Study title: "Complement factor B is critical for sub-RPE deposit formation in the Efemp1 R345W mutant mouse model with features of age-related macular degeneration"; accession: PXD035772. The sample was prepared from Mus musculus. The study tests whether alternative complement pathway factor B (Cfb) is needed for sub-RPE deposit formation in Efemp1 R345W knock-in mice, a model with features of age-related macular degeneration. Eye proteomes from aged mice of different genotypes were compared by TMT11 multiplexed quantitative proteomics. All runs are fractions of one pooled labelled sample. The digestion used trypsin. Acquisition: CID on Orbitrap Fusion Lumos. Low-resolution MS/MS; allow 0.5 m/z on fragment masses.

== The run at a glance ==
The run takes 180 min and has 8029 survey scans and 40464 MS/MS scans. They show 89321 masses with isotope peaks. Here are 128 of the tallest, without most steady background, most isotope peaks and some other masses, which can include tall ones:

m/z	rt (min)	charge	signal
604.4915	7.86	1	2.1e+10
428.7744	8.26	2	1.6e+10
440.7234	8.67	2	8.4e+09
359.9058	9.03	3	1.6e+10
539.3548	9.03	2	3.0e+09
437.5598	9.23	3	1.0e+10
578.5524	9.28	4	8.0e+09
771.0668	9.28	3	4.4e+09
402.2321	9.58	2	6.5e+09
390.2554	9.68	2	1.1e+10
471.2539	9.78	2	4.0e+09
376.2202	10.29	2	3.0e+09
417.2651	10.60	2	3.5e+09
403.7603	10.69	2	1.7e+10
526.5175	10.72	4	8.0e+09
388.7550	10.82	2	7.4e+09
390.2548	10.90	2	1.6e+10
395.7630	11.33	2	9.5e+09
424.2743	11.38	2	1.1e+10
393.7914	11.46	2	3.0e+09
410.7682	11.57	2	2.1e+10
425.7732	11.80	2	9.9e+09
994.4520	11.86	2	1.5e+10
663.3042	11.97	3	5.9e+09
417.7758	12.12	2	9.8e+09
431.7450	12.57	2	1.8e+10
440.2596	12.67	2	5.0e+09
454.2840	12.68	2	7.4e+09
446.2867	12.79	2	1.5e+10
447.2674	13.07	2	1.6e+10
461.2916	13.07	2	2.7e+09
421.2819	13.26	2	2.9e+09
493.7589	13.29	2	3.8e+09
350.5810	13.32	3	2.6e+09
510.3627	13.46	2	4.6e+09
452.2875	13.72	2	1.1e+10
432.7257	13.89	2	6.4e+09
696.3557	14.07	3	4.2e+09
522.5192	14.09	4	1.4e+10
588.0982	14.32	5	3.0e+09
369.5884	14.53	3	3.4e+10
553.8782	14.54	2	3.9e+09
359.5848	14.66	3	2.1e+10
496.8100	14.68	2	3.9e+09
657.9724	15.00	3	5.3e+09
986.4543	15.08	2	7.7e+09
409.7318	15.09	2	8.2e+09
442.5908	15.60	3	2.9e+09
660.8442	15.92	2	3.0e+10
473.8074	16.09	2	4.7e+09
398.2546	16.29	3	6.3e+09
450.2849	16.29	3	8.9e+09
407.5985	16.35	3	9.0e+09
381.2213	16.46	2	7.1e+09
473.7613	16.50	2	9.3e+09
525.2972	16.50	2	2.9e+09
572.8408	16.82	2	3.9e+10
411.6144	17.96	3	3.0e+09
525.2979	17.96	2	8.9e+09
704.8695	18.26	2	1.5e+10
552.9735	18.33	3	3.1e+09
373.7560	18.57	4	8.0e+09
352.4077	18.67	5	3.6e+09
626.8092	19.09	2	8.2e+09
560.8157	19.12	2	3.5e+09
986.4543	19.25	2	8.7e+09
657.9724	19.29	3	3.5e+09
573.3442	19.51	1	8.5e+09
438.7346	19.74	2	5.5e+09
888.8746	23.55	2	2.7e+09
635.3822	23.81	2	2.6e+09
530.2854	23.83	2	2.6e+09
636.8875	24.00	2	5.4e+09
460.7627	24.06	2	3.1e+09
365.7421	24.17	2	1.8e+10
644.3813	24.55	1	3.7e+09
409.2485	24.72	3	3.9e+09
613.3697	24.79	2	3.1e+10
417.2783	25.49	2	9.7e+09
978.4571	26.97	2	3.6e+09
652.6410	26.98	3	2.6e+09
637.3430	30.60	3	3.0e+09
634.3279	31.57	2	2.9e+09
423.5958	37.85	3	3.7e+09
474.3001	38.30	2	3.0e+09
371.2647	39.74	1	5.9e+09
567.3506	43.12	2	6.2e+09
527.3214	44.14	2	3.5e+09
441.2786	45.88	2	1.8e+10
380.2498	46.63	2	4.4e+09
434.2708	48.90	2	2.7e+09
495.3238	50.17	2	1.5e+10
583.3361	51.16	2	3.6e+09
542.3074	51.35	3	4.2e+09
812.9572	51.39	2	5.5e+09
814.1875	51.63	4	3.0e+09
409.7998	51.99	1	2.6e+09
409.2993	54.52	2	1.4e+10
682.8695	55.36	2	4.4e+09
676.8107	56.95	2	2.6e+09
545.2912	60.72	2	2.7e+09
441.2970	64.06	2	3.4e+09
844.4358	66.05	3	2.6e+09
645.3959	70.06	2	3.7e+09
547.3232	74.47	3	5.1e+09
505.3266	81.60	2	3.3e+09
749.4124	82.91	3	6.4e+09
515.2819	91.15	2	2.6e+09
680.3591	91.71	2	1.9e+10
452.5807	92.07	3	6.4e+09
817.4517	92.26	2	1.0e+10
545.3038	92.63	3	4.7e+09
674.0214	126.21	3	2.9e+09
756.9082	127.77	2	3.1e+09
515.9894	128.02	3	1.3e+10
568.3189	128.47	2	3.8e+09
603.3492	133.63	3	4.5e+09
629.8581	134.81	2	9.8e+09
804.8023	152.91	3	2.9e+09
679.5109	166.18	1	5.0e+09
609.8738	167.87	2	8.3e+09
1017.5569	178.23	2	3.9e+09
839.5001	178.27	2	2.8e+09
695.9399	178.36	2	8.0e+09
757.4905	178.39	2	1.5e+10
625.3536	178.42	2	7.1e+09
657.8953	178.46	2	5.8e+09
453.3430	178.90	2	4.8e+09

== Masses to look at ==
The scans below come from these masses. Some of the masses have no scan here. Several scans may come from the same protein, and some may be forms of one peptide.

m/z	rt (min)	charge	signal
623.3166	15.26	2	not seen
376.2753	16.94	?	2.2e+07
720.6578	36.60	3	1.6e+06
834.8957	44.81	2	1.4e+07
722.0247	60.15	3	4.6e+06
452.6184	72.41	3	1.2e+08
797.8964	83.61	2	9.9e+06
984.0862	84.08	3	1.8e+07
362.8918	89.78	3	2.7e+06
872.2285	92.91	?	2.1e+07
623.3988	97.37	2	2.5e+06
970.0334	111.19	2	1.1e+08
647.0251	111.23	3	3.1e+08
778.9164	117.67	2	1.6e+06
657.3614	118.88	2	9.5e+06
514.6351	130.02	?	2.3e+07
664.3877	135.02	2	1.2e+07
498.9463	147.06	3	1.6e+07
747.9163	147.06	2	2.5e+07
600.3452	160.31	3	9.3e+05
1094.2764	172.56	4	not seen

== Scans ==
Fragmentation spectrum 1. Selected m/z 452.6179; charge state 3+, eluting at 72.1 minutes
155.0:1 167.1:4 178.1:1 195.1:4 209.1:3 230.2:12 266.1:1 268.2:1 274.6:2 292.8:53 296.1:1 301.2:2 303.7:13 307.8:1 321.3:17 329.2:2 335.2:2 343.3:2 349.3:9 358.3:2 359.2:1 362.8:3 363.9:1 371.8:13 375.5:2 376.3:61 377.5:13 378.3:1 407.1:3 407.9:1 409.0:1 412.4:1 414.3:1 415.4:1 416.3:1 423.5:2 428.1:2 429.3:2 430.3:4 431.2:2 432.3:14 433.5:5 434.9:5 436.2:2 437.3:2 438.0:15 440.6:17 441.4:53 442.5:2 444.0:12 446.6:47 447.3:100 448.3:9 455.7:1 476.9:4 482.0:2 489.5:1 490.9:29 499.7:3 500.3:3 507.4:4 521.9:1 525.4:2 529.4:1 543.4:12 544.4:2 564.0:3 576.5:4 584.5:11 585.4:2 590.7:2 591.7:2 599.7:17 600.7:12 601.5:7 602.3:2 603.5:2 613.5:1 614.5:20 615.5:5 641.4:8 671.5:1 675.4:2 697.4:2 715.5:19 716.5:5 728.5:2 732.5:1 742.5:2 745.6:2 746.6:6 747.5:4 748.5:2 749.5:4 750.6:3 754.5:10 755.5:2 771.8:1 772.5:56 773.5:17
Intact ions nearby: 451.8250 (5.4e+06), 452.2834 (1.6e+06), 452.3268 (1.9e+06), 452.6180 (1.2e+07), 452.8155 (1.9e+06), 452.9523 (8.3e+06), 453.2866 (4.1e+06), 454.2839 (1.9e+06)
Shortlist:
1) (+229.16)-LSIATGHAK(+229.16) [99%]
From: Melanocyte protein PMEL (Pmel, Q60696)
Fragment assignments: 376.3 (y(1)); 447.3 (y(2)); 584.5 (y(3)); 292.8 (y(3) 2+); 641.4 (y(4)); 321.3 (y(4) 2+); 742.5 (y(5)); 371.8 (y(5) 2+); 507.4 (y(8) 2+); 343.3 (b(1)); 543.4 (b(3)); 614.5 (b(4)); 715.5 (b(5)); 772.5 (b(6)); 490.9 (b(8) 2+); 429.3 (y(2)-H2O); 697.4 (b(5)-H2O); 349.3 (b(5)-H2O 2+); 754.5 (b(6)-H2O); 377.5 (y(1) iso1); 448.3 (y(2) iso1); 544.4 (b(3) iso1); 585.4 (y(3) iso1); 615.5 (b(4) iso1); 716.5 (b(5) iso1); 755.5 (b(6)-H2O iso1); 773.5 (b(6) iso1)

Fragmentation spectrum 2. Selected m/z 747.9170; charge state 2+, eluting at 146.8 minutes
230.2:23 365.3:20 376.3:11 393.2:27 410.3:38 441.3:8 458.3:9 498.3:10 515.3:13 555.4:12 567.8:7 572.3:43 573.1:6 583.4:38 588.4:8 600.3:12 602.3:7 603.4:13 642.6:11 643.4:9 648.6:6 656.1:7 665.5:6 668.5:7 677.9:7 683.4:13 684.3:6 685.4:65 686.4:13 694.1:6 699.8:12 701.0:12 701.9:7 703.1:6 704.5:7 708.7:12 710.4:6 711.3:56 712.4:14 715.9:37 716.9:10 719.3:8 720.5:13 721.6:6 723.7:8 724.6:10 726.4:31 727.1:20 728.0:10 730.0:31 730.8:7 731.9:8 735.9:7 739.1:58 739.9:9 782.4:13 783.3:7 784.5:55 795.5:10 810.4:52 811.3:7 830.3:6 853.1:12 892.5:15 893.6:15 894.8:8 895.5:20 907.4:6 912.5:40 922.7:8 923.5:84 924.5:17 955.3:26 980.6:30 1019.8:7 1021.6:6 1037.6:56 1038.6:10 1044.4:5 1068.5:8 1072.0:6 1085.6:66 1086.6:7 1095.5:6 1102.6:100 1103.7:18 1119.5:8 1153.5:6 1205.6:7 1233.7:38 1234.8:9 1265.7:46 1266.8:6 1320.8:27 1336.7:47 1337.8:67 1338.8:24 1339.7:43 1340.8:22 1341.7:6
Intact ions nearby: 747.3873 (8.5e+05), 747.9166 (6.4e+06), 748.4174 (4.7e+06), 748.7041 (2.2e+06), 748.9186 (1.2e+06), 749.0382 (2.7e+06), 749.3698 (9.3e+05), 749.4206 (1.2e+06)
Shortlist:
1) (+229.16)-YW(+3.99)QVLGGPVSR [90%]
From: Melanocyte protein PMEL (Pmel, Q60696)
Fragment assignments: 458.3 (y(4)); 515.3 (y(5)); 572.3 (y(6)); 685.4 (y(7)); 784.5 (y(8)); 912.5 (y(9)); 1102.6 (y(10)); 393.2 (b(1)); 583.4 (b(2)); 711.3 (b(3)); 810.4 (b(4)); 923.5 (b(5)); 980.6 (b(6)); 1037.6 (b(7)); 1233.7 (b(9)); 1320.8 (b(10)); 441.3 (y(4)-NH3); 498.3 (y(5)-NH3); 668.5 (y(7)-NH3); 895.5 (y(9)-NH3); 365.3 (a(1)); 683.4 (a(3)); 782.4 (a(4)); 1205.6 (a(9)); 555.4 (a(2) or y(6)-NH3); 739.1 (precursor-H2O 2+); 686.4 (y(7) iso1); 712.4 (b(3) iso1); 811.3 (b(4) iso1); 924.5 (b(5) iso1); 1038.6 (b(7) iso1); 1103.7 (y(10) iso1); 1234.8 (b(9) iso1)

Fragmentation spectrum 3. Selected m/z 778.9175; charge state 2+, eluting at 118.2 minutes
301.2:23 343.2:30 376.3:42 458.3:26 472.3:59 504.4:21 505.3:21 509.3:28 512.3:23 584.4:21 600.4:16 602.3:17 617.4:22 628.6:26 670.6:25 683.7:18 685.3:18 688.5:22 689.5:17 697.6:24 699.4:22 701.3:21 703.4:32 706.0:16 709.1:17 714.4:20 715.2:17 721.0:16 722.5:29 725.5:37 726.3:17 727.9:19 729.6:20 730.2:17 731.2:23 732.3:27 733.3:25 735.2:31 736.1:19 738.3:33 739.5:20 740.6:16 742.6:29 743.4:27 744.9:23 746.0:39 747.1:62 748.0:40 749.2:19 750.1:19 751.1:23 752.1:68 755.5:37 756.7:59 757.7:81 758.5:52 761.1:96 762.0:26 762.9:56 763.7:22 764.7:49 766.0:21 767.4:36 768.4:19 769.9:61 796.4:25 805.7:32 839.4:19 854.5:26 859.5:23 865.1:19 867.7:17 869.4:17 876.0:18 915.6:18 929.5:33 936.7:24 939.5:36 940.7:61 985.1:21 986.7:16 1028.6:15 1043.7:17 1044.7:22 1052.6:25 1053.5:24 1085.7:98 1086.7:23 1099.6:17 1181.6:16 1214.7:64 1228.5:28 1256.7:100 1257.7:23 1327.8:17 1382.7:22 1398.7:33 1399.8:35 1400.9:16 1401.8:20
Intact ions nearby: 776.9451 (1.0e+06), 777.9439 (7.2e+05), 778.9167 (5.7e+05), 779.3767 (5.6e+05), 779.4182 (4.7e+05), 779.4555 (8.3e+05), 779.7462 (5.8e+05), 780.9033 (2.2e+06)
Shortlist:
1) (+229.16)-APMVGALTDEPAR [99%]
From: Protein phosphatase 1 regulatory subunit 3F (Ppp1r3f, Q9JIG4)
Fragment assignments: 343.2 (y(3)); 472.3 (y(4)); 929.5 (y(9)); 1028.6 (y(10)); 1256.7 (y(12)); 301.2 (b(1)); 1085.7 (b(9)); 1214.7 (b(10)); 1382.7 (b(12)); 854.5 (y(8)-H2O); 600.4 (a(4)); 769.9 (precursor-H2O 2+); 1086.7 (b(9) iso1); 1257.7 (y(12) iso1)

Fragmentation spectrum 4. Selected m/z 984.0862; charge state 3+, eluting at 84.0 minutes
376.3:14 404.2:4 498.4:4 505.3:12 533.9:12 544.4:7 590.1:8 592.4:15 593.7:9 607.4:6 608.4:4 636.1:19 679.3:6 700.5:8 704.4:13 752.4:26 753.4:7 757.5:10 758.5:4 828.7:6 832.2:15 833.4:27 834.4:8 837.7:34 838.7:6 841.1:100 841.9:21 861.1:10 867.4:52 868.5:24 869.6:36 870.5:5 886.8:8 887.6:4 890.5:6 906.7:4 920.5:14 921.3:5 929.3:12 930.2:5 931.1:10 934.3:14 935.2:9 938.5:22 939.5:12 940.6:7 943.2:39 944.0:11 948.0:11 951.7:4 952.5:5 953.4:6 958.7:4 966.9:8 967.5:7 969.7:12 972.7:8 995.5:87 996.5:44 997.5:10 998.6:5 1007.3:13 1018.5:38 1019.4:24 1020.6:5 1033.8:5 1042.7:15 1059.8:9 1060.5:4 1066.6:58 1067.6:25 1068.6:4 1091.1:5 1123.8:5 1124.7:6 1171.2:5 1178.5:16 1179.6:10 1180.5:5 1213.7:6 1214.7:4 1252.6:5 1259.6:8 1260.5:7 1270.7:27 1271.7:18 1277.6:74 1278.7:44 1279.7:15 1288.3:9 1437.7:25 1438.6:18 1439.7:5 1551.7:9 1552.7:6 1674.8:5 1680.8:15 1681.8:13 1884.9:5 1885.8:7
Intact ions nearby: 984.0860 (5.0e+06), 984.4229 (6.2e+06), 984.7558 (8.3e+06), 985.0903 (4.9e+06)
Shortlist:
1) (+229.16)-GQC(+57.02)EEGQC(+57.02)VC(+57.02)NEGFAGADC(+57.02)SEK(+229.16) [99%]
From: Tenascin (Tnc, Q80YX1)
Fragment assignments: 376.3 (y(1)); 505.3 (y(2)); 592.4 (y(3)); 752.4 (y(4)); 867.4 (y(5)); 938.5 (y(6)); 995.5 (y(7)); 498.4 (y(7) 2+); 1066.6 (y(8)); 533.9 (y(8) 2+); 1213.7 (y(9)); 607.4 (y(9) 2+); 1270.7 (y(10)); 636.1 (y(10) 2+); 700.5 (y(11) 2+); 757.5 (y(12) 2+); 837.7 (y(13) 2+); 886.8 (y(14) 2+); 966.9 (y(15) 2+); 1059.8 (y(17) 2+); 704.4 (b(4)); 833.4 (b(5)); 890.5 (b(6)); 1018.5 (b(7)); 1178.5 (b(8)); 1277.6 (b(9)); 1437.7 (b(10)); 1551.7 (b(11)); 1680.8 (b(12)); 841.1 (b(12) 2+); 869.6 (b(13) 2+); 1884.9 (b(14)); 943.2 (b(14) 2+); 1007.3 (b(16) 2+); 1042.7 (b(17) 2+); 1288.3 (b(21) 2+); 920.5 (y(6)-H2O); 1252.6 (y(10)-H2O); 832.2 (b(12)-H2O 2+); 969.7 (b(15)-H2O 2+); 1091.1 (b(18)-H2O 2+); 1259.6 (b(9)-H2O or y(20)-H2O 2+); 753.4 (y(4) iso1); 834.4 (b(5) iso1); 868.5 (y(5) iso1); 939.5 (y(6) iso1); 996.5 (y(7) iso1); 1019.4 (b(7) iso1); 1067.6 (y(8) iso1); 1179.6 (b(8) iso1); 1271.7 (y(10) iso1); 1278.7 (b(9) iso1); 1438.6 (b(10) iso1); 1552.7 (b(11) iso1); 1681.8 (b(12) iso1); 1885.8 (b(14) iso1)

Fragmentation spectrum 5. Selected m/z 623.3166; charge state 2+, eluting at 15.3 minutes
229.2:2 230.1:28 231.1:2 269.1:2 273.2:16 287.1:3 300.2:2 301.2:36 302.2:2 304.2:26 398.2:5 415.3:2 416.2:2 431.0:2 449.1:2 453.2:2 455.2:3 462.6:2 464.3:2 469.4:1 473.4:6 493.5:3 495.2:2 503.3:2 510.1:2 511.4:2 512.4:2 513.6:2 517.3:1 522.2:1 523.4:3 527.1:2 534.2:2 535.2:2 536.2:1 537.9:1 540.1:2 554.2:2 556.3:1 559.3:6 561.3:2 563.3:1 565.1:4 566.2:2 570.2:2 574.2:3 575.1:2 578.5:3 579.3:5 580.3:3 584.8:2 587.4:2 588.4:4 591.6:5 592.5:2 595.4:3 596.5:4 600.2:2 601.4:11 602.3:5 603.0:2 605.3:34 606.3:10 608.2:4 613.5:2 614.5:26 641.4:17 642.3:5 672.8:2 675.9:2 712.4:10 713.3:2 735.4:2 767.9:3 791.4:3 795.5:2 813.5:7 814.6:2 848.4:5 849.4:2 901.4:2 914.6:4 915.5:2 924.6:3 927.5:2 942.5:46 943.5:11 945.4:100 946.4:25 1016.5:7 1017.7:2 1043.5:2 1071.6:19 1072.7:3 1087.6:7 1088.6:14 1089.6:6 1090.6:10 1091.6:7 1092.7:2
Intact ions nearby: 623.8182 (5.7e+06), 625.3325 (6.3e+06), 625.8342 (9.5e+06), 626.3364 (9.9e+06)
Shortlist:
1) (+229.16)-APGGEATEER [99%]
From: MKIAA0450 protein (mKIAA0450, Q6ZQB0)
Fragment assignments: 304.2 (y(2)); 605.3 (y(5)); 791.4 (y(7)); 848.4 (y(8)); 945.4 (y(9)); 301.2 (b(1)); 398.2 (b(2)); 512.4 (b(4)); 641.4 (b(5)); 712.4 (b(6)); 813.5 (b(7)); 942.5 (b(8)); 1071.6 (b(9)); 587.4 (y(5)-H2O); 927.5 (y(9)-H2O); 273.2 (a(1)); 914.6 (a(8)); 614.5 (precursor-H2O 2+); 606.3 (y(5) iso1); 642.3 (b(5) iso1); 713.3 (b(6) iso1); 814.6 (b(7) iso1); 849.4 (y(8) iso1); 943.5 (b(8) iso1); 946.4 (y(9) iso1); 1072.7 (b(9) iso1)

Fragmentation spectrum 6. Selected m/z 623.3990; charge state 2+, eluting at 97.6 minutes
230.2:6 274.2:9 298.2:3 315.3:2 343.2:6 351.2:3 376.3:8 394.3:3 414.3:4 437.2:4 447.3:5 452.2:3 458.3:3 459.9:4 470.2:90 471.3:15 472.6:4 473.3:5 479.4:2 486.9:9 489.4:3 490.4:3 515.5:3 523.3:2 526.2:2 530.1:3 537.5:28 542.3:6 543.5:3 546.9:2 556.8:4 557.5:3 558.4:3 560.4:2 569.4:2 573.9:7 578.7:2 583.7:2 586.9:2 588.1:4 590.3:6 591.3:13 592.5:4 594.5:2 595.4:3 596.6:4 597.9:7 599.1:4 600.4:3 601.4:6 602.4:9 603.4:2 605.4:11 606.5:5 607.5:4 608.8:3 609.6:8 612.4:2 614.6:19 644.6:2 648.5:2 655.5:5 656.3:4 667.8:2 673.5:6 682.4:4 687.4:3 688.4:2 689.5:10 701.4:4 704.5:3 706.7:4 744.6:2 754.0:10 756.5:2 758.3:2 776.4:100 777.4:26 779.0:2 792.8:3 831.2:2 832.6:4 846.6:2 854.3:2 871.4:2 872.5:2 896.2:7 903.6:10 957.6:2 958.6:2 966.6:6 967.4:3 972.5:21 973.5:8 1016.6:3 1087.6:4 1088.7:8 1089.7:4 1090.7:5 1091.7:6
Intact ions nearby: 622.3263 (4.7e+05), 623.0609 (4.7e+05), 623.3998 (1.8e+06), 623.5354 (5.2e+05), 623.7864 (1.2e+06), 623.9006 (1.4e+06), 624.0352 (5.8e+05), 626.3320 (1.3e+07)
Shortlist:
1) (+229.16)-LAQITNK(+229.16) [90%]
From: Intraflagellar transport protein 52 homolog (Ift52, Q62559)
Fragment assignments: 376.3 (y(1)); 490.4 (y(2)); 591.3 (y(3)); 704.5 (y(4)); 832.6 (y(5)); 903.6 (y(6)); 343.2 (b(1)); 414.3 (b(2)); 542.3 (b(3)); 655.5 (b(4)); 756.5 (b(5)); 315.3 (a(1)); 614.6 (precursor-H2O 2+)

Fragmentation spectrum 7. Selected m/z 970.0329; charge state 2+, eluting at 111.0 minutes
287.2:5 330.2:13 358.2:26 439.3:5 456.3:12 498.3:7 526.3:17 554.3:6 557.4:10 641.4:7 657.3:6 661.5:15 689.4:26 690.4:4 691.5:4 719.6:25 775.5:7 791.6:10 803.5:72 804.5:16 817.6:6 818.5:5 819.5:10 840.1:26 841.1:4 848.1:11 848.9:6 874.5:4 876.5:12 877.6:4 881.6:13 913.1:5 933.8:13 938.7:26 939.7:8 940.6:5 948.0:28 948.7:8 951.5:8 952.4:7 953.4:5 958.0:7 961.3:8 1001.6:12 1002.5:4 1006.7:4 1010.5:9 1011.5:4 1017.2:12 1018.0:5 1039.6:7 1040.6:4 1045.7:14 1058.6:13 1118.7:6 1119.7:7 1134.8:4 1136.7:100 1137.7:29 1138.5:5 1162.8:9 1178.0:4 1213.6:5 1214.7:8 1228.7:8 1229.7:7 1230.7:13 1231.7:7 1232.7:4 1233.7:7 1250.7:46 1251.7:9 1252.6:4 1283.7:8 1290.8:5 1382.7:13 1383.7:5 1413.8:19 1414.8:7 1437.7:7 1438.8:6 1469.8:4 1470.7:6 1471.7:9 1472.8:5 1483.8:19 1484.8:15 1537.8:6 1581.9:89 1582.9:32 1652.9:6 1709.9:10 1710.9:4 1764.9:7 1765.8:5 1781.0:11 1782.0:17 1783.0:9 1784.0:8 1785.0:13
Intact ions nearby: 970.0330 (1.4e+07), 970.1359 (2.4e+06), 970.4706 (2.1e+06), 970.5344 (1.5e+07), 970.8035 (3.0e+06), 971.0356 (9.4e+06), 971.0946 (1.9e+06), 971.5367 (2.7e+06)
Shortlist:
1) (+229.16)-GAPAYNPTGPQVTPLAR [99%]
From: LIM domain-binding protein 3 (Ldb3, Q9JKS4)
Fragment assignments: 456.3 (y(4)); 557.4 (y(5)); 881.6 (y(8)); 938.7 (y(9)); 1039.6 (y(10)); 1136.7 (y(11)); 1250.7 (y(12)); 1413.8 (y(13)); 1484.8 (y(14)); 1581.9 (y(15)); 791.6 (y(15) 2+); 1652.9 (y(16)); 287.2 (b(1)); 358.2 (b(2)); 526.3 (b(4)); 689.4 (b(5)); 803.5 (b(6)); 1001.6 (b(8)); 1058.6 (b(9)); 1283.7 (b(11)); 1382.7 (b(12)); 1483.8 (b(13)); 1764.9 (b(16)); 439.3 (y(4)-NH3); 1118.7 (y(11)-H2O); 1119.7 (y(11)-NH3); 1233.7 (y(12)-NH3); 330.2 (a(2)); 498.3 (a(4)); 661.5 (a(5)); 775.5 (a(6)); 961.3 (precursor-H2O 2+); 690.4 (b(5) iso1); 804.5 (b(6) iso1); 939.7 (y(9) iso1); 1002.5 (b(8) iso1); 1251.7 (y(12) iso1); 1383.7 (b(12) iso1); 1414.8 (y(13) iso1); 1582.9 (y(15) iso1); 1765.8 (b(16) iso1)

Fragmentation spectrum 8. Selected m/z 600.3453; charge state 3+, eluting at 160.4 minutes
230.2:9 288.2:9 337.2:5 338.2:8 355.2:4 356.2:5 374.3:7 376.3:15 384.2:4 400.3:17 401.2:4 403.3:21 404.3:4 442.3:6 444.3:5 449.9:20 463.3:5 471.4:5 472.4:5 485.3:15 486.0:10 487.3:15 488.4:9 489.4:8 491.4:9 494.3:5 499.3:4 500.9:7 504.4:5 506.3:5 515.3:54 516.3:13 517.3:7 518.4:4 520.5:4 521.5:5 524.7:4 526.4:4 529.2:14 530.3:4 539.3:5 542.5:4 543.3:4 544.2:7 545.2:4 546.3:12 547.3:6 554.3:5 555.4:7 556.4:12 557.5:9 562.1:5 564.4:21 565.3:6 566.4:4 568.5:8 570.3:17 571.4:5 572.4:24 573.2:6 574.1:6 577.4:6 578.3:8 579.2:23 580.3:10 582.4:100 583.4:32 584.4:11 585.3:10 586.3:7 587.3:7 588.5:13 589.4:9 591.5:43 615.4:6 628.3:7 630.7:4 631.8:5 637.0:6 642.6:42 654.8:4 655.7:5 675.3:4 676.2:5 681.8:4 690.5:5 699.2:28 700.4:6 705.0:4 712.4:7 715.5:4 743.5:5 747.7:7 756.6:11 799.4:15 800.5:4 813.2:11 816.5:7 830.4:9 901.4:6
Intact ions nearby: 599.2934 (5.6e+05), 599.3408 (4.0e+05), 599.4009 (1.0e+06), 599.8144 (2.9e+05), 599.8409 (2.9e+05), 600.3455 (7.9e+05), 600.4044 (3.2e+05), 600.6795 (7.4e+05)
Shortlist:
1) (+229.16)-STQPGVVASQVLDLR [99%]
From: Serine/threonine-protein kinase MRCK beta (Cdc42bpb, Q7TT50)
Fragment assignments: 288.2 (y(2)); 403.3 (y(3)); 743.5 (y(6)); 830.4 (y(7)); 901.4 (y(8)); 579.2 (y(11) 2+); 546.3 (b(3)); 799.4 (b(6)); 449.9 (b(7) 2+); 485.3 (b(8) 2+); 642.6 (b(11) 2+); 699.2 (b(12) 2+); 756.6 (b(13) 2+); 813.2 (b(14) 2+); 400.3 (b(2)-H2O or b(6) 2+); 529.2 (b(9) 2+ or b(3)-NH3); 404.3 (y(3) iso1); 800.5 (b(6) iso1)

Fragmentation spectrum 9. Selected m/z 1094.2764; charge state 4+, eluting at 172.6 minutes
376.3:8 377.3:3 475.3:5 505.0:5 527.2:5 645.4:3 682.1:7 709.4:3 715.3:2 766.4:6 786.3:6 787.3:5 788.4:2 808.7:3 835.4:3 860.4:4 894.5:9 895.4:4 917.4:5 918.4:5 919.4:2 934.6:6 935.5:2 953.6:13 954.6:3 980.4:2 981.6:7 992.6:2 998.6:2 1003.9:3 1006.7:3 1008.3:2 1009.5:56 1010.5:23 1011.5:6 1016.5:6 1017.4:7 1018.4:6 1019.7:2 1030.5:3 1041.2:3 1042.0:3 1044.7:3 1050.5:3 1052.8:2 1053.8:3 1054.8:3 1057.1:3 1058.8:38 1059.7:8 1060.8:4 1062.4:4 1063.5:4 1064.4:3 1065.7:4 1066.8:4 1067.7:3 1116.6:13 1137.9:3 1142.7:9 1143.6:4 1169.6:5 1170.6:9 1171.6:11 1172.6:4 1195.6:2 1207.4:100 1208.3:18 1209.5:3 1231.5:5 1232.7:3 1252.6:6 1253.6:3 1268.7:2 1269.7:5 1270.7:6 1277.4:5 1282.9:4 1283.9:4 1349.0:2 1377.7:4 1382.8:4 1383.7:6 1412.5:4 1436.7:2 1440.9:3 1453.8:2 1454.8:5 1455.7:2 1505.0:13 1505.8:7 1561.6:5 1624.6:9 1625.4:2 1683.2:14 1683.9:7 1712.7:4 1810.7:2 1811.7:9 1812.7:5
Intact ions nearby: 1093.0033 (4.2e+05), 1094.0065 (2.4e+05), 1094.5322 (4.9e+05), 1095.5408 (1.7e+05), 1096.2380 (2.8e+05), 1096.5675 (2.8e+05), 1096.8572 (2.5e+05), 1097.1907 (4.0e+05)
Shortlist:
1) (+229.16)-REPGEPLPQEPMEGEPLPAEPPSEGGAIGSVPC(+57.02)PQPGEQP picked at isotope +1 [70%]
2) (+229.16)-REPGEPLPQ(+0.98)EPMEGEPLPAEPPSEGGAIGSVPC(+57.02)PQPGEQP [5%]
The extra dalton could be deamidation or an isotope peak.
From: Conserved oligomeric Golgi complex subunit 8 (Cog8, Q9JJA2), if the peptide is right
Fragment assignments (top candidate): 527.2 (y(5)); 1009.5 (y(9)); 1195.6 (y(11)); 1252.6 (y(12)); 1436.7 (y(14)); 953.6 (b(15) 2+); 1058.8 (b(17) 2+); 1142.7 (b(19) 2+); 1207.4 (b(20) 2+); 1505.0 (b(27) 2+); 1683.2 (b(31) 2+); 1811.7 (b(33) 2+); 894.5 (y(8)-H2O); 1624.6 (b(30)-H2O 2+); 1010.5 (y(9) iso1); 1253.6 (y(12) iso1)

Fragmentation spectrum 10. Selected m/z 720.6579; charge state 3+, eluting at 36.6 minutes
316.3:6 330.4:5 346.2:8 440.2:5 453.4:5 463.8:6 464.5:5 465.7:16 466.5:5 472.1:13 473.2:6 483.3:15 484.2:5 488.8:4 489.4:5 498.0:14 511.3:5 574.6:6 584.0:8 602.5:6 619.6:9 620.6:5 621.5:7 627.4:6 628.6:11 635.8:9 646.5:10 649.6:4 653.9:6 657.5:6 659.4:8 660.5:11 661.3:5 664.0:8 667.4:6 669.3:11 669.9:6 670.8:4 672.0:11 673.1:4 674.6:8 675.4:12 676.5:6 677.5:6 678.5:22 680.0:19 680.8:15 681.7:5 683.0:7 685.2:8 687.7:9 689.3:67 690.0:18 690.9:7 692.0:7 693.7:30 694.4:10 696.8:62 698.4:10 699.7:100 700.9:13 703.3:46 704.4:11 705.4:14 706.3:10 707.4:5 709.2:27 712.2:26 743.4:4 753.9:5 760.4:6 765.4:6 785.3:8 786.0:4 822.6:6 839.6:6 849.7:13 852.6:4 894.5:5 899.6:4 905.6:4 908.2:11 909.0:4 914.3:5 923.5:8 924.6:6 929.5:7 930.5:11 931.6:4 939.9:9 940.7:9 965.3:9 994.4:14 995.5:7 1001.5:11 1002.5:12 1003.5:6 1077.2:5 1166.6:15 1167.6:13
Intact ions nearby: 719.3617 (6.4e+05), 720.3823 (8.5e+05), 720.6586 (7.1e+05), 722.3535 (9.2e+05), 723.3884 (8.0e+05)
Shortlist:
1) (+229.16)-VEGYSGTAGDSM(+15.99)NYHNGR [99%]
From: Tenascin (Tnc, Q80YX1)
Fragment assignments: 346.2 (y(3)); 483.3 (y(4)); 646.5 (y(5)); 760.4 (y(6)); 994.4 (y(8)); 619.6 (y(11) 2+); 669.9 (y(12) 2+); 698.4 (y(13) 2+); 678.5 (b(4)); 765.4 (b(5)); 822.6 (b(6)); 923.5 (b(7)); 908.2 (b(15) 2+); 965.3 (b(16) 2+); 689.3 (y(13)-H2O 2+); 498.0 (y(8) 2+ or b(8) 2+); 1166.6 (b(10) or y(10)); 484.2 (y(4) iso1); 995.5 (y(8) iso1)

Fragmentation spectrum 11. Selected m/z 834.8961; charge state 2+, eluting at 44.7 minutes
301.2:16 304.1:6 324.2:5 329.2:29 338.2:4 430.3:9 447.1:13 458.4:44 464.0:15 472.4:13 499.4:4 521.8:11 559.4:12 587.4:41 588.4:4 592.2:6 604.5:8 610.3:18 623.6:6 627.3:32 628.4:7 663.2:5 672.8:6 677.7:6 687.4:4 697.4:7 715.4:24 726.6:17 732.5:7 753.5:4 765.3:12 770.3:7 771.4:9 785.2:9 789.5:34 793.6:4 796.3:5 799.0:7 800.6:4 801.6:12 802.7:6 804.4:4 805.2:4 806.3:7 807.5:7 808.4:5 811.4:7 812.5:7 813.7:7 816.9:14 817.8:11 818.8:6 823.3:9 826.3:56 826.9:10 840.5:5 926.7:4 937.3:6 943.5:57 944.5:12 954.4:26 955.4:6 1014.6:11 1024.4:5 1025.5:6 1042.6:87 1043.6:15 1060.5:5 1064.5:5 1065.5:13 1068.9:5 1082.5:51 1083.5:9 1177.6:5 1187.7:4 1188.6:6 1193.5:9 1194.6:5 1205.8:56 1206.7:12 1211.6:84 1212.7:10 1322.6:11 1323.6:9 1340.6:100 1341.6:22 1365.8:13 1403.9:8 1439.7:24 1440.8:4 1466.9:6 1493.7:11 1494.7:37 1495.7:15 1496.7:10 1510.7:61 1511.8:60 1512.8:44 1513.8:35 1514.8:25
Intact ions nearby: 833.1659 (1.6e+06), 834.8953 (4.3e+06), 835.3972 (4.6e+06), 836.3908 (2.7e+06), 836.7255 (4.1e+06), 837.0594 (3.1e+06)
Shortlist:
1) (+229.16)-VEEQNNVYC(+57.02)ER [99%]
From: LIM domain-binding protein 3 (Ldb3, Q9JKS4)
Fragment assignments: 304.1 (y(2)); 627.3 (y(4)); 840.5 (y(6)); 954.4 (y(7)); 1082.5 (y(8)); 1211.6 (y(9)); 1340.6 (y(10)); 329.2 (b(1)); 458.4 (b(2)); 587.4 (b(3)); 715.4 (b(4)); 943.5 (b(6)); 1042.6 (b(7)); 1205.8 (b(8)); 1365.8 (b(9)); 1494.7 (b(10)); 447.1 (y(3)-NH3); 610.3 (y(4)-NH3); 823.3 (y(6)-NH3); 937.3 (y(7)-NH3); 1064.5 (y(8)-H2O); 1065.5 (y(8)-NH3); 1193.5 (y(9)-H2O); 1322.6 (y(10)-H2O); 697.4 (b(4)-H2O); 811.4 (b(5)-H2O); 1025.5 (b(7)-NH3); 1187.7 (b(8)-H2O); 1188.6 (b(8)-NH3); 301.2 (a(1)); 430.3 (a(2)); 559.4 (a(3)); 687.4 (a(4)); 1014.6 (a(7)); 1177.6 (a(8)); 826.3 (precursor-H2O 2+); 588.4 (b(3) iso1); 628.4 (y(4) iso1); 944.5 (b(6) iso1); 955.4 (y(7) iso1); 1043.6 (b(7) iso1); 1083.5 (y(8) iso1); 1206.7 (b(8) iso1); 1212.7 (y(9) iso1); 1341.6 (y(10) iso1); 1495.7 (b(10) iso1)

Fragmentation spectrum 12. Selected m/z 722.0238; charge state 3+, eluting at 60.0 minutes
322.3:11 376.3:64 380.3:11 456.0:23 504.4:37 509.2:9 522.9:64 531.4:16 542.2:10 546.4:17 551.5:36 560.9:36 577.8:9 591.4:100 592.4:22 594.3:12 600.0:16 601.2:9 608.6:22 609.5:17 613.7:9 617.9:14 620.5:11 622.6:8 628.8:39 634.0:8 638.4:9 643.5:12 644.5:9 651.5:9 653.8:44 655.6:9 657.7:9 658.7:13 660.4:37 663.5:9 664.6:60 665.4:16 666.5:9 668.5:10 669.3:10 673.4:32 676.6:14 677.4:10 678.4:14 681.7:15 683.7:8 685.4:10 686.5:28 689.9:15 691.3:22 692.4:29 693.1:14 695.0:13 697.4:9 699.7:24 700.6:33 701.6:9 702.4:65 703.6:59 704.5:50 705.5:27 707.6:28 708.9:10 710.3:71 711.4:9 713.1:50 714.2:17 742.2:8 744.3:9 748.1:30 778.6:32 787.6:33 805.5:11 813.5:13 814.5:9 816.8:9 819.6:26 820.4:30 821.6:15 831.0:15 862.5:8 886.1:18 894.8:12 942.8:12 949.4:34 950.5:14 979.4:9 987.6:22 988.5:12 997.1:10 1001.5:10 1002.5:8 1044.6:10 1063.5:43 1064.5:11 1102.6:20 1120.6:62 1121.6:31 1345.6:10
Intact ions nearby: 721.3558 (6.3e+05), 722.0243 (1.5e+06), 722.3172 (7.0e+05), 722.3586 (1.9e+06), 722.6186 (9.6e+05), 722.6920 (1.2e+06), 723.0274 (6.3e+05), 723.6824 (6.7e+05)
Shortlist:
1) (+229.16)-SDVEC(+57.02)ENGPQVESQK(+229.16) [99%]
From: Sickle tail protein (Skt, A2AQ25)
Fragment assignments: 376.3 (y(1)); 504.4 (y(2)); 591.4 (y(3)); 819.6 (y(5)); 1044.6 (y(7)); 522.9 (y(7) 2+); 551.5 (y(8) 2+); 608.6 (y(9) 2+); 531.4 (b(3)); 660.4 (b(4)); 820.4 (b(5)); 949.4 (b(6)); 1063.5 (b(7)); 1120.6 (b(8)); 560.9 (b(8) 2+); 1345.6 (b(10)); 787.6 (b(12) 2+); 831.0 (b(13) 2+); 778.6 (b(12)-H2O 2+); 886.1 (b(14)-H2O 2+); 592.4 (y(3) iso1); 950.5 (b(6) iso1); 1064.5 (b(7) iso1); 1121.6 (b(8) iso1)

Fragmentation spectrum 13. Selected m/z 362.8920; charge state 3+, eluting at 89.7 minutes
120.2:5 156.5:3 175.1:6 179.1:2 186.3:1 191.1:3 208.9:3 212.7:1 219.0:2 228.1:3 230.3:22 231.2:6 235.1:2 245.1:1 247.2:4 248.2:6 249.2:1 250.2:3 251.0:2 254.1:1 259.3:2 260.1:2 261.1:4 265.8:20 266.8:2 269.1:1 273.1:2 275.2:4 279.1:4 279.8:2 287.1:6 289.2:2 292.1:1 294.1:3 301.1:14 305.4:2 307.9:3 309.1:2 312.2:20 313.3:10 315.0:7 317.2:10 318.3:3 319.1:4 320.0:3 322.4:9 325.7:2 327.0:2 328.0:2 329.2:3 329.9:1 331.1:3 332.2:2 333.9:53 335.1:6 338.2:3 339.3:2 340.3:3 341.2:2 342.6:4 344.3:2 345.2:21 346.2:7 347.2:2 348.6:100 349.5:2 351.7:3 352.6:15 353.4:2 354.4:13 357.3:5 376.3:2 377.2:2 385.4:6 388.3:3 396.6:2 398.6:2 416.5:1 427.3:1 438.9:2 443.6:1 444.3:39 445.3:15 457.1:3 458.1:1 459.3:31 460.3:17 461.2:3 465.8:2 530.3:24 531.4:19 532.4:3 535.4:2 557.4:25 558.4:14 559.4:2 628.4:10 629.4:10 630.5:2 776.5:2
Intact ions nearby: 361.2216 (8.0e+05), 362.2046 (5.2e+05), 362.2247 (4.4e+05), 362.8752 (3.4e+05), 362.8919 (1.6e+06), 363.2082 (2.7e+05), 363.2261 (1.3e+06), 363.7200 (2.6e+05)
Shortlist:
1) (+229.16)-TILAFHR [98%]
From: Conserved oligomeric Golgi complex subunit 8 (Cog8, Q9JJA2)
Fragment assignments: 175.1 (y(1)); 312.2 (y(2)); 459.3 (y(3)); 230.3 (y(3) 2+); 530.3 (y(4)); 265.8 (y(4) 2+); 322.4 (y(5) 2+); 444.3 (b(2)); 557.4 (b(3)); 628.4 (b(4)); 120.2 (immonium F); 445.3 (b(2) iso1)

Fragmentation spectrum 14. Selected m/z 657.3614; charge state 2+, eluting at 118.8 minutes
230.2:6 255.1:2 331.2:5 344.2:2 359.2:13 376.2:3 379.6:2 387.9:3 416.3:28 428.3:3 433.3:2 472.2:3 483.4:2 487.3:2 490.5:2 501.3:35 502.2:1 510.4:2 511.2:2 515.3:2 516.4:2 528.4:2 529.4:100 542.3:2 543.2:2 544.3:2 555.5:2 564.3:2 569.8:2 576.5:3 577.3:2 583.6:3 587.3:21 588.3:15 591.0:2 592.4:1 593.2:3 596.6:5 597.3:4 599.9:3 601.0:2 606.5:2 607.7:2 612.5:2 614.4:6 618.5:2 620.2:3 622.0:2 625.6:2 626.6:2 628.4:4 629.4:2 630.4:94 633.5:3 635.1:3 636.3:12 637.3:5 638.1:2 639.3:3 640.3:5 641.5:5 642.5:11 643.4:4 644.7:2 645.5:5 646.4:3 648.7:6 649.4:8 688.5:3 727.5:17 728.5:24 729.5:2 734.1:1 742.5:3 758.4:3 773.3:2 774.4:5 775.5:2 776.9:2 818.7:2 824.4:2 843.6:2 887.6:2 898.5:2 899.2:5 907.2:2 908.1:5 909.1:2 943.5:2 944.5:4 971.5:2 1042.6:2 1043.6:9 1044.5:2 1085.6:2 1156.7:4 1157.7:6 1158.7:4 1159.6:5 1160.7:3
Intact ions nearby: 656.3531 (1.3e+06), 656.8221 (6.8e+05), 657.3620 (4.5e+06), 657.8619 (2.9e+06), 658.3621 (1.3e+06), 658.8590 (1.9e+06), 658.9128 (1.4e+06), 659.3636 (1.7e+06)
Shortlist:
1) (+229.16)-NQDWLGVPR [90%]
From: Melanocyte protein PMEL (Pmel, Q60696)
Fragment assignments: 428.3 (y(4)); 727.5 (y(6)); 344.2 (b(1)); 472.2 (b(2)); 587.3 (b(3)); 943.5 (b(6)); 255.1 (y(2)-NH3)

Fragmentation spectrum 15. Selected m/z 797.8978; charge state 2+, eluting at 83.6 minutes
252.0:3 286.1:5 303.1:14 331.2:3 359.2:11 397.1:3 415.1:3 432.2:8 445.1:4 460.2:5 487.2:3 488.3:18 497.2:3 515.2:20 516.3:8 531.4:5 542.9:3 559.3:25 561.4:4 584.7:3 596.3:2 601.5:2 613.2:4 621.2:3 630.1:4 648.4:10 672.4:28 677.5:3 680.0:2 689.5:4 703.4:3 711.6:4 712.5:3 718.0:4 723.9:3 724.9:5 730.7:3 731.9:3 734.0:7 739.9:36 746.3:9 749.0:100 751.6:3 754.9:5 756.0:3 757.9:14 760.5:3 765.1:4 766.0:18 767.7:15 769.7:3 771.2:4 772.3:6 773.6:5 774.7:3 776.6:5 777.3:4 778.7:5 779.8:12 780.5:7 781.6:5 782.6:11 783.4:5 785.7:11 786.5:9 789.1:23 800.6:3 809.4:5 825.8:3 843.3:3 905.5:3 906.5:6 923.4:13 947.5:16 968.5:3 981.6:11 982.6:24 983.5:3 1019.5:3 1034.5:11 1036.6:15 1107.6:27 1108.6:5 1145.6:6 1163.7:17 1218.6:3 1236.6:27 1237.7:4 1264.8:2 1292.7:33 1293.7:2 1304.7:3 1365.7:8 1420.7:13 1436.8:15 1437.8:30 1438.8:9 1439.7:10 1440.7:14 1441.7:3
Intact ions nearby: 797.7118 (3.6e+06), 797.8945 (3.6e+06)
Shortlist:
1) (+229.16)-EEAIQFSEEQR [99%]
From: X-ray repair cross-complementing protein 5 (Xrcc5, P27641)
Fragment assignments: 303.1 (y(2)); 432.2 (y(3)); 561.4 (y(4)); 648.4 (y(5)); 923.4 (y(7)); 1036.6 (y(8)); 1107.6 (y(9)); 1236.6 (y(10)); 359.2 (b(1)); 488.3 (b(2)); 559.3 (b(3)); 672.4 (b(4)); 800.6 (b(5)); 947.5 (b(6)); 1034.5 (b(7)); 1163.7 (b(8)); 1292.7 (b(9)); 1420.7 (b(10)); 777.3 (y(6)-H2O); 906.5 (y(7)-NH3); 1019.5 (y(8)-NH3); 1218.6 (y(10)-H2O); 1145.6 (b(8)-H2O); 331.2 (a(1)); 460.2 (a(2)); 531.4 (a(3)); 789.1 (precursor-H2O 2+); 1108.6 (y(9) iso1); 1237.7 (y(10) iso1); 1293.7 (b(9) iso1)

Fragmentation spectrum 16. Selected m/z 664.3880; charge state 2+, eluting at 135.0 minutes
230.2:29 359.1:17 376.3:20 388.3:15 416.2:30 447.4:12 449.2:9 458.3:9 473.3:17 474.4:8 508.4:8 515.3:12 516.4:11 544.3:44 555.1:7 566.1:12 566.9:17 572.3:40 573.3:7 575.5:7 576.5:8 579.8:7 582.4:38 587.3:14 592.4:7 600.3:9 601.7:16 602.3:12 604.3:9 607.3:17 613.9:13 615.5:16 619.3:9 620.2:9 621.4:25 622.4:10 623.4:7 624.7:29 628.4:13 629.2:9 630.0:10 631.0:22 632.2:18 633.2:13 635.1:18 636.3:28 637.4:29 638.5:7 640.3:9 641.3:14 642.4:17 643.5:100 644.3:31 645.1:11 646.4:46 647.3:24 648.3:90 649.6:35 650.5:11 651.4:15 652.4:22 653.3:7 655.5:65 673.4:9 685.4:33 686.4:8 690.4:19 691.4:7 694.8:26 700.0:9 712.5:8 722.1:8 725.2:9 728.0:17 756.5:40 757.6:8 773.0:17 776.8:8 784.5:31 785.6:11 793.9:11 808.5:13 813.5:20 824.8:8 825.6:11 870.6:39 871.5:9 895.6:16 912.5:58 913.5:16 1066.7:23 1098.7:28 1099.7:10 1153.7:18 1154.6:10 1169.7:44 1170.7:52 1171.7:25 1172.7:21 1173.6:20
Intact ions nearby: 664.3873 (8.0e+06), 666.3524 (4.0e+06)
Compared with scan 2, this peptide measures about 167.06 Da lighter. Shared peaks include that scan's y(4), y(5), y(6), y(7), y(8) and y(9). Moved by the same mass: that scan's b(2) to 416.2 (b(1) here), b(3) to 544.3 (b(2) here), b(4) to 643.5 (b(3) here), b(5) to 756.5 (b(4) here), b(6) to 813.5 (b(5) here).
Shortlist:
1) (+229.16)-WQVLGGPVSR [99%]
From: Melanocyte protein PMEL (Pmel, Q60696)
Fragment assignments: 458.3 (y(4)); 515.3 (y(5)); 572.3 (y(6)); 685.4 (y(7)); 784.5 (y(8)); 912.5 (y(9)); 416.2 (b(1)); 544.3 (b(2)); 643.5 (b(3)); 756.5 (b(4)); 813.5 (b(5)); 870.6 (b(6)); 1066.7 (b(8)); 1153.7 (b(9)); 388.3 (a(1)); 655.5 (precursor-H2O 2+); 573.3 (y(6) iso1); 644.3 (b(3) iso1); 686.4 (y(7) iso1); 757.6 (b(4) iso1); 785.6 (y(8) iso1); 871.5 (b(6) iso1); 913.5 (y(9) iso1); 1154.6 (b(9) iso1)

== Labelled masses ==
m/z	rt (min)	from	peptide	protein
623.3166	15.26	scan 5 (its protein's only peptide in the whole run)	(+229.16)-APGGEATEER	MKIAA0450 protein (Q6ZQB0) (rests on one peptide)
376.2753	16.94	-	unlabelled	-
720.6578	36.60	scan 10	(+229.16)-VEGYSGTAGDSM(+15.99)NYHNGR	Tnc
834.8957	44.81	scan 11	(+229.16)-VEEQNNVYC(+57.02)ER	Ldb3
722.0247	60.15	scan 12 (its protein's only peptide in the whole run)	(+229.16)-SDVEC(+57.02)ENGPQVESQK(+229.16)	Skt (rests on one peptide)
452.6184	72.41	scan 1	(+229.16)-LSIATGHAK(+229.16)	Pmel
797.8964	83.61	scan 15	(+229.16)-EEAIQFSEEQR	Xrcc5
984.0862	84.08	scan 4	(+229.16)-GQC(+57.02)EEGQC(+57.02)VC(+57.02)NEGFAGADC(+57.02)SEK(+229.16)	Tnc
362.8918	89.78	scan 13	(+229.16)-TILAFHR	Cog8
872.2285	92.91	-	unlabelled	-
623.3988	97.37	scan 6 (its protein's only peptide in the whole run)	(+229.16)-LAQITNK(+229.16)	Ift52 (rests on one peptide)
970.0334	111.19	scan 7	(+229.16)-GAPAYNPTGPQVTPLAR	Ldb3
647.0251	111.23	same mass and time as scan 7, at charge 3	(+229.16)-GAPAYNPTGPQVTPLAR	Ldb3
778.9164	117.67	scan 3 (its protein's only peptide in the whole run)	(+229.16)-APMVGALTDEPAR	Ppp1r3f (rests on one peptide)
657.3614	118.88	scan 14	(+229.16)-NQDWLGVPR	Pmel
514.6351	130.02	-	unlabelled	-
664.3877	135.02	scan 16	(+229.16)-WQVLGGPVSR	Pmel
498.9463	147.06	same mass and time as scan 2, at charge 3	(+229.16)-YW(+3.99)QVLGGPVSR	Pmel
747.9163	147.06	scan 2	(+229.16)-YW(+3.99)QVLGGPVSR	Pmel
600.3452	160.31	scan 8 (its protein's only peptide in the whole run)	(+229.16)-STQPGVVASQVLDLR	Cdc42bpb (rests on one peptide)
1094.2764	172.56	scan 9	(+229.16)-REPGEPLPQEPMEGEPLPAEPPSEGGAIGSVPC(+57.02)PQPGEQP picked at isotope +1 (uncertain)	Cog8, if the peptide is right

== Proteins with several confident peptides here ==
- Scans 1, 2, 14 and 16: 4 peptides of Melanocyte protein PMEL (Pmel, Q60696). These scans cover residues 28-36 and 158-177 of its 626 residues.
- Scans 4 and 10: 2 peptides of Tenascin (Tnc, Q80YX1). These scans cover residues 354-375 and 2012-2029 of its 2110 residues.
- Scans 7 and 11: 2 peptides of LIM domain-binding protein 3 (Ldb3, Q9JKS4). These scans cover residues 513-529 and 586-596 of its 723 residues.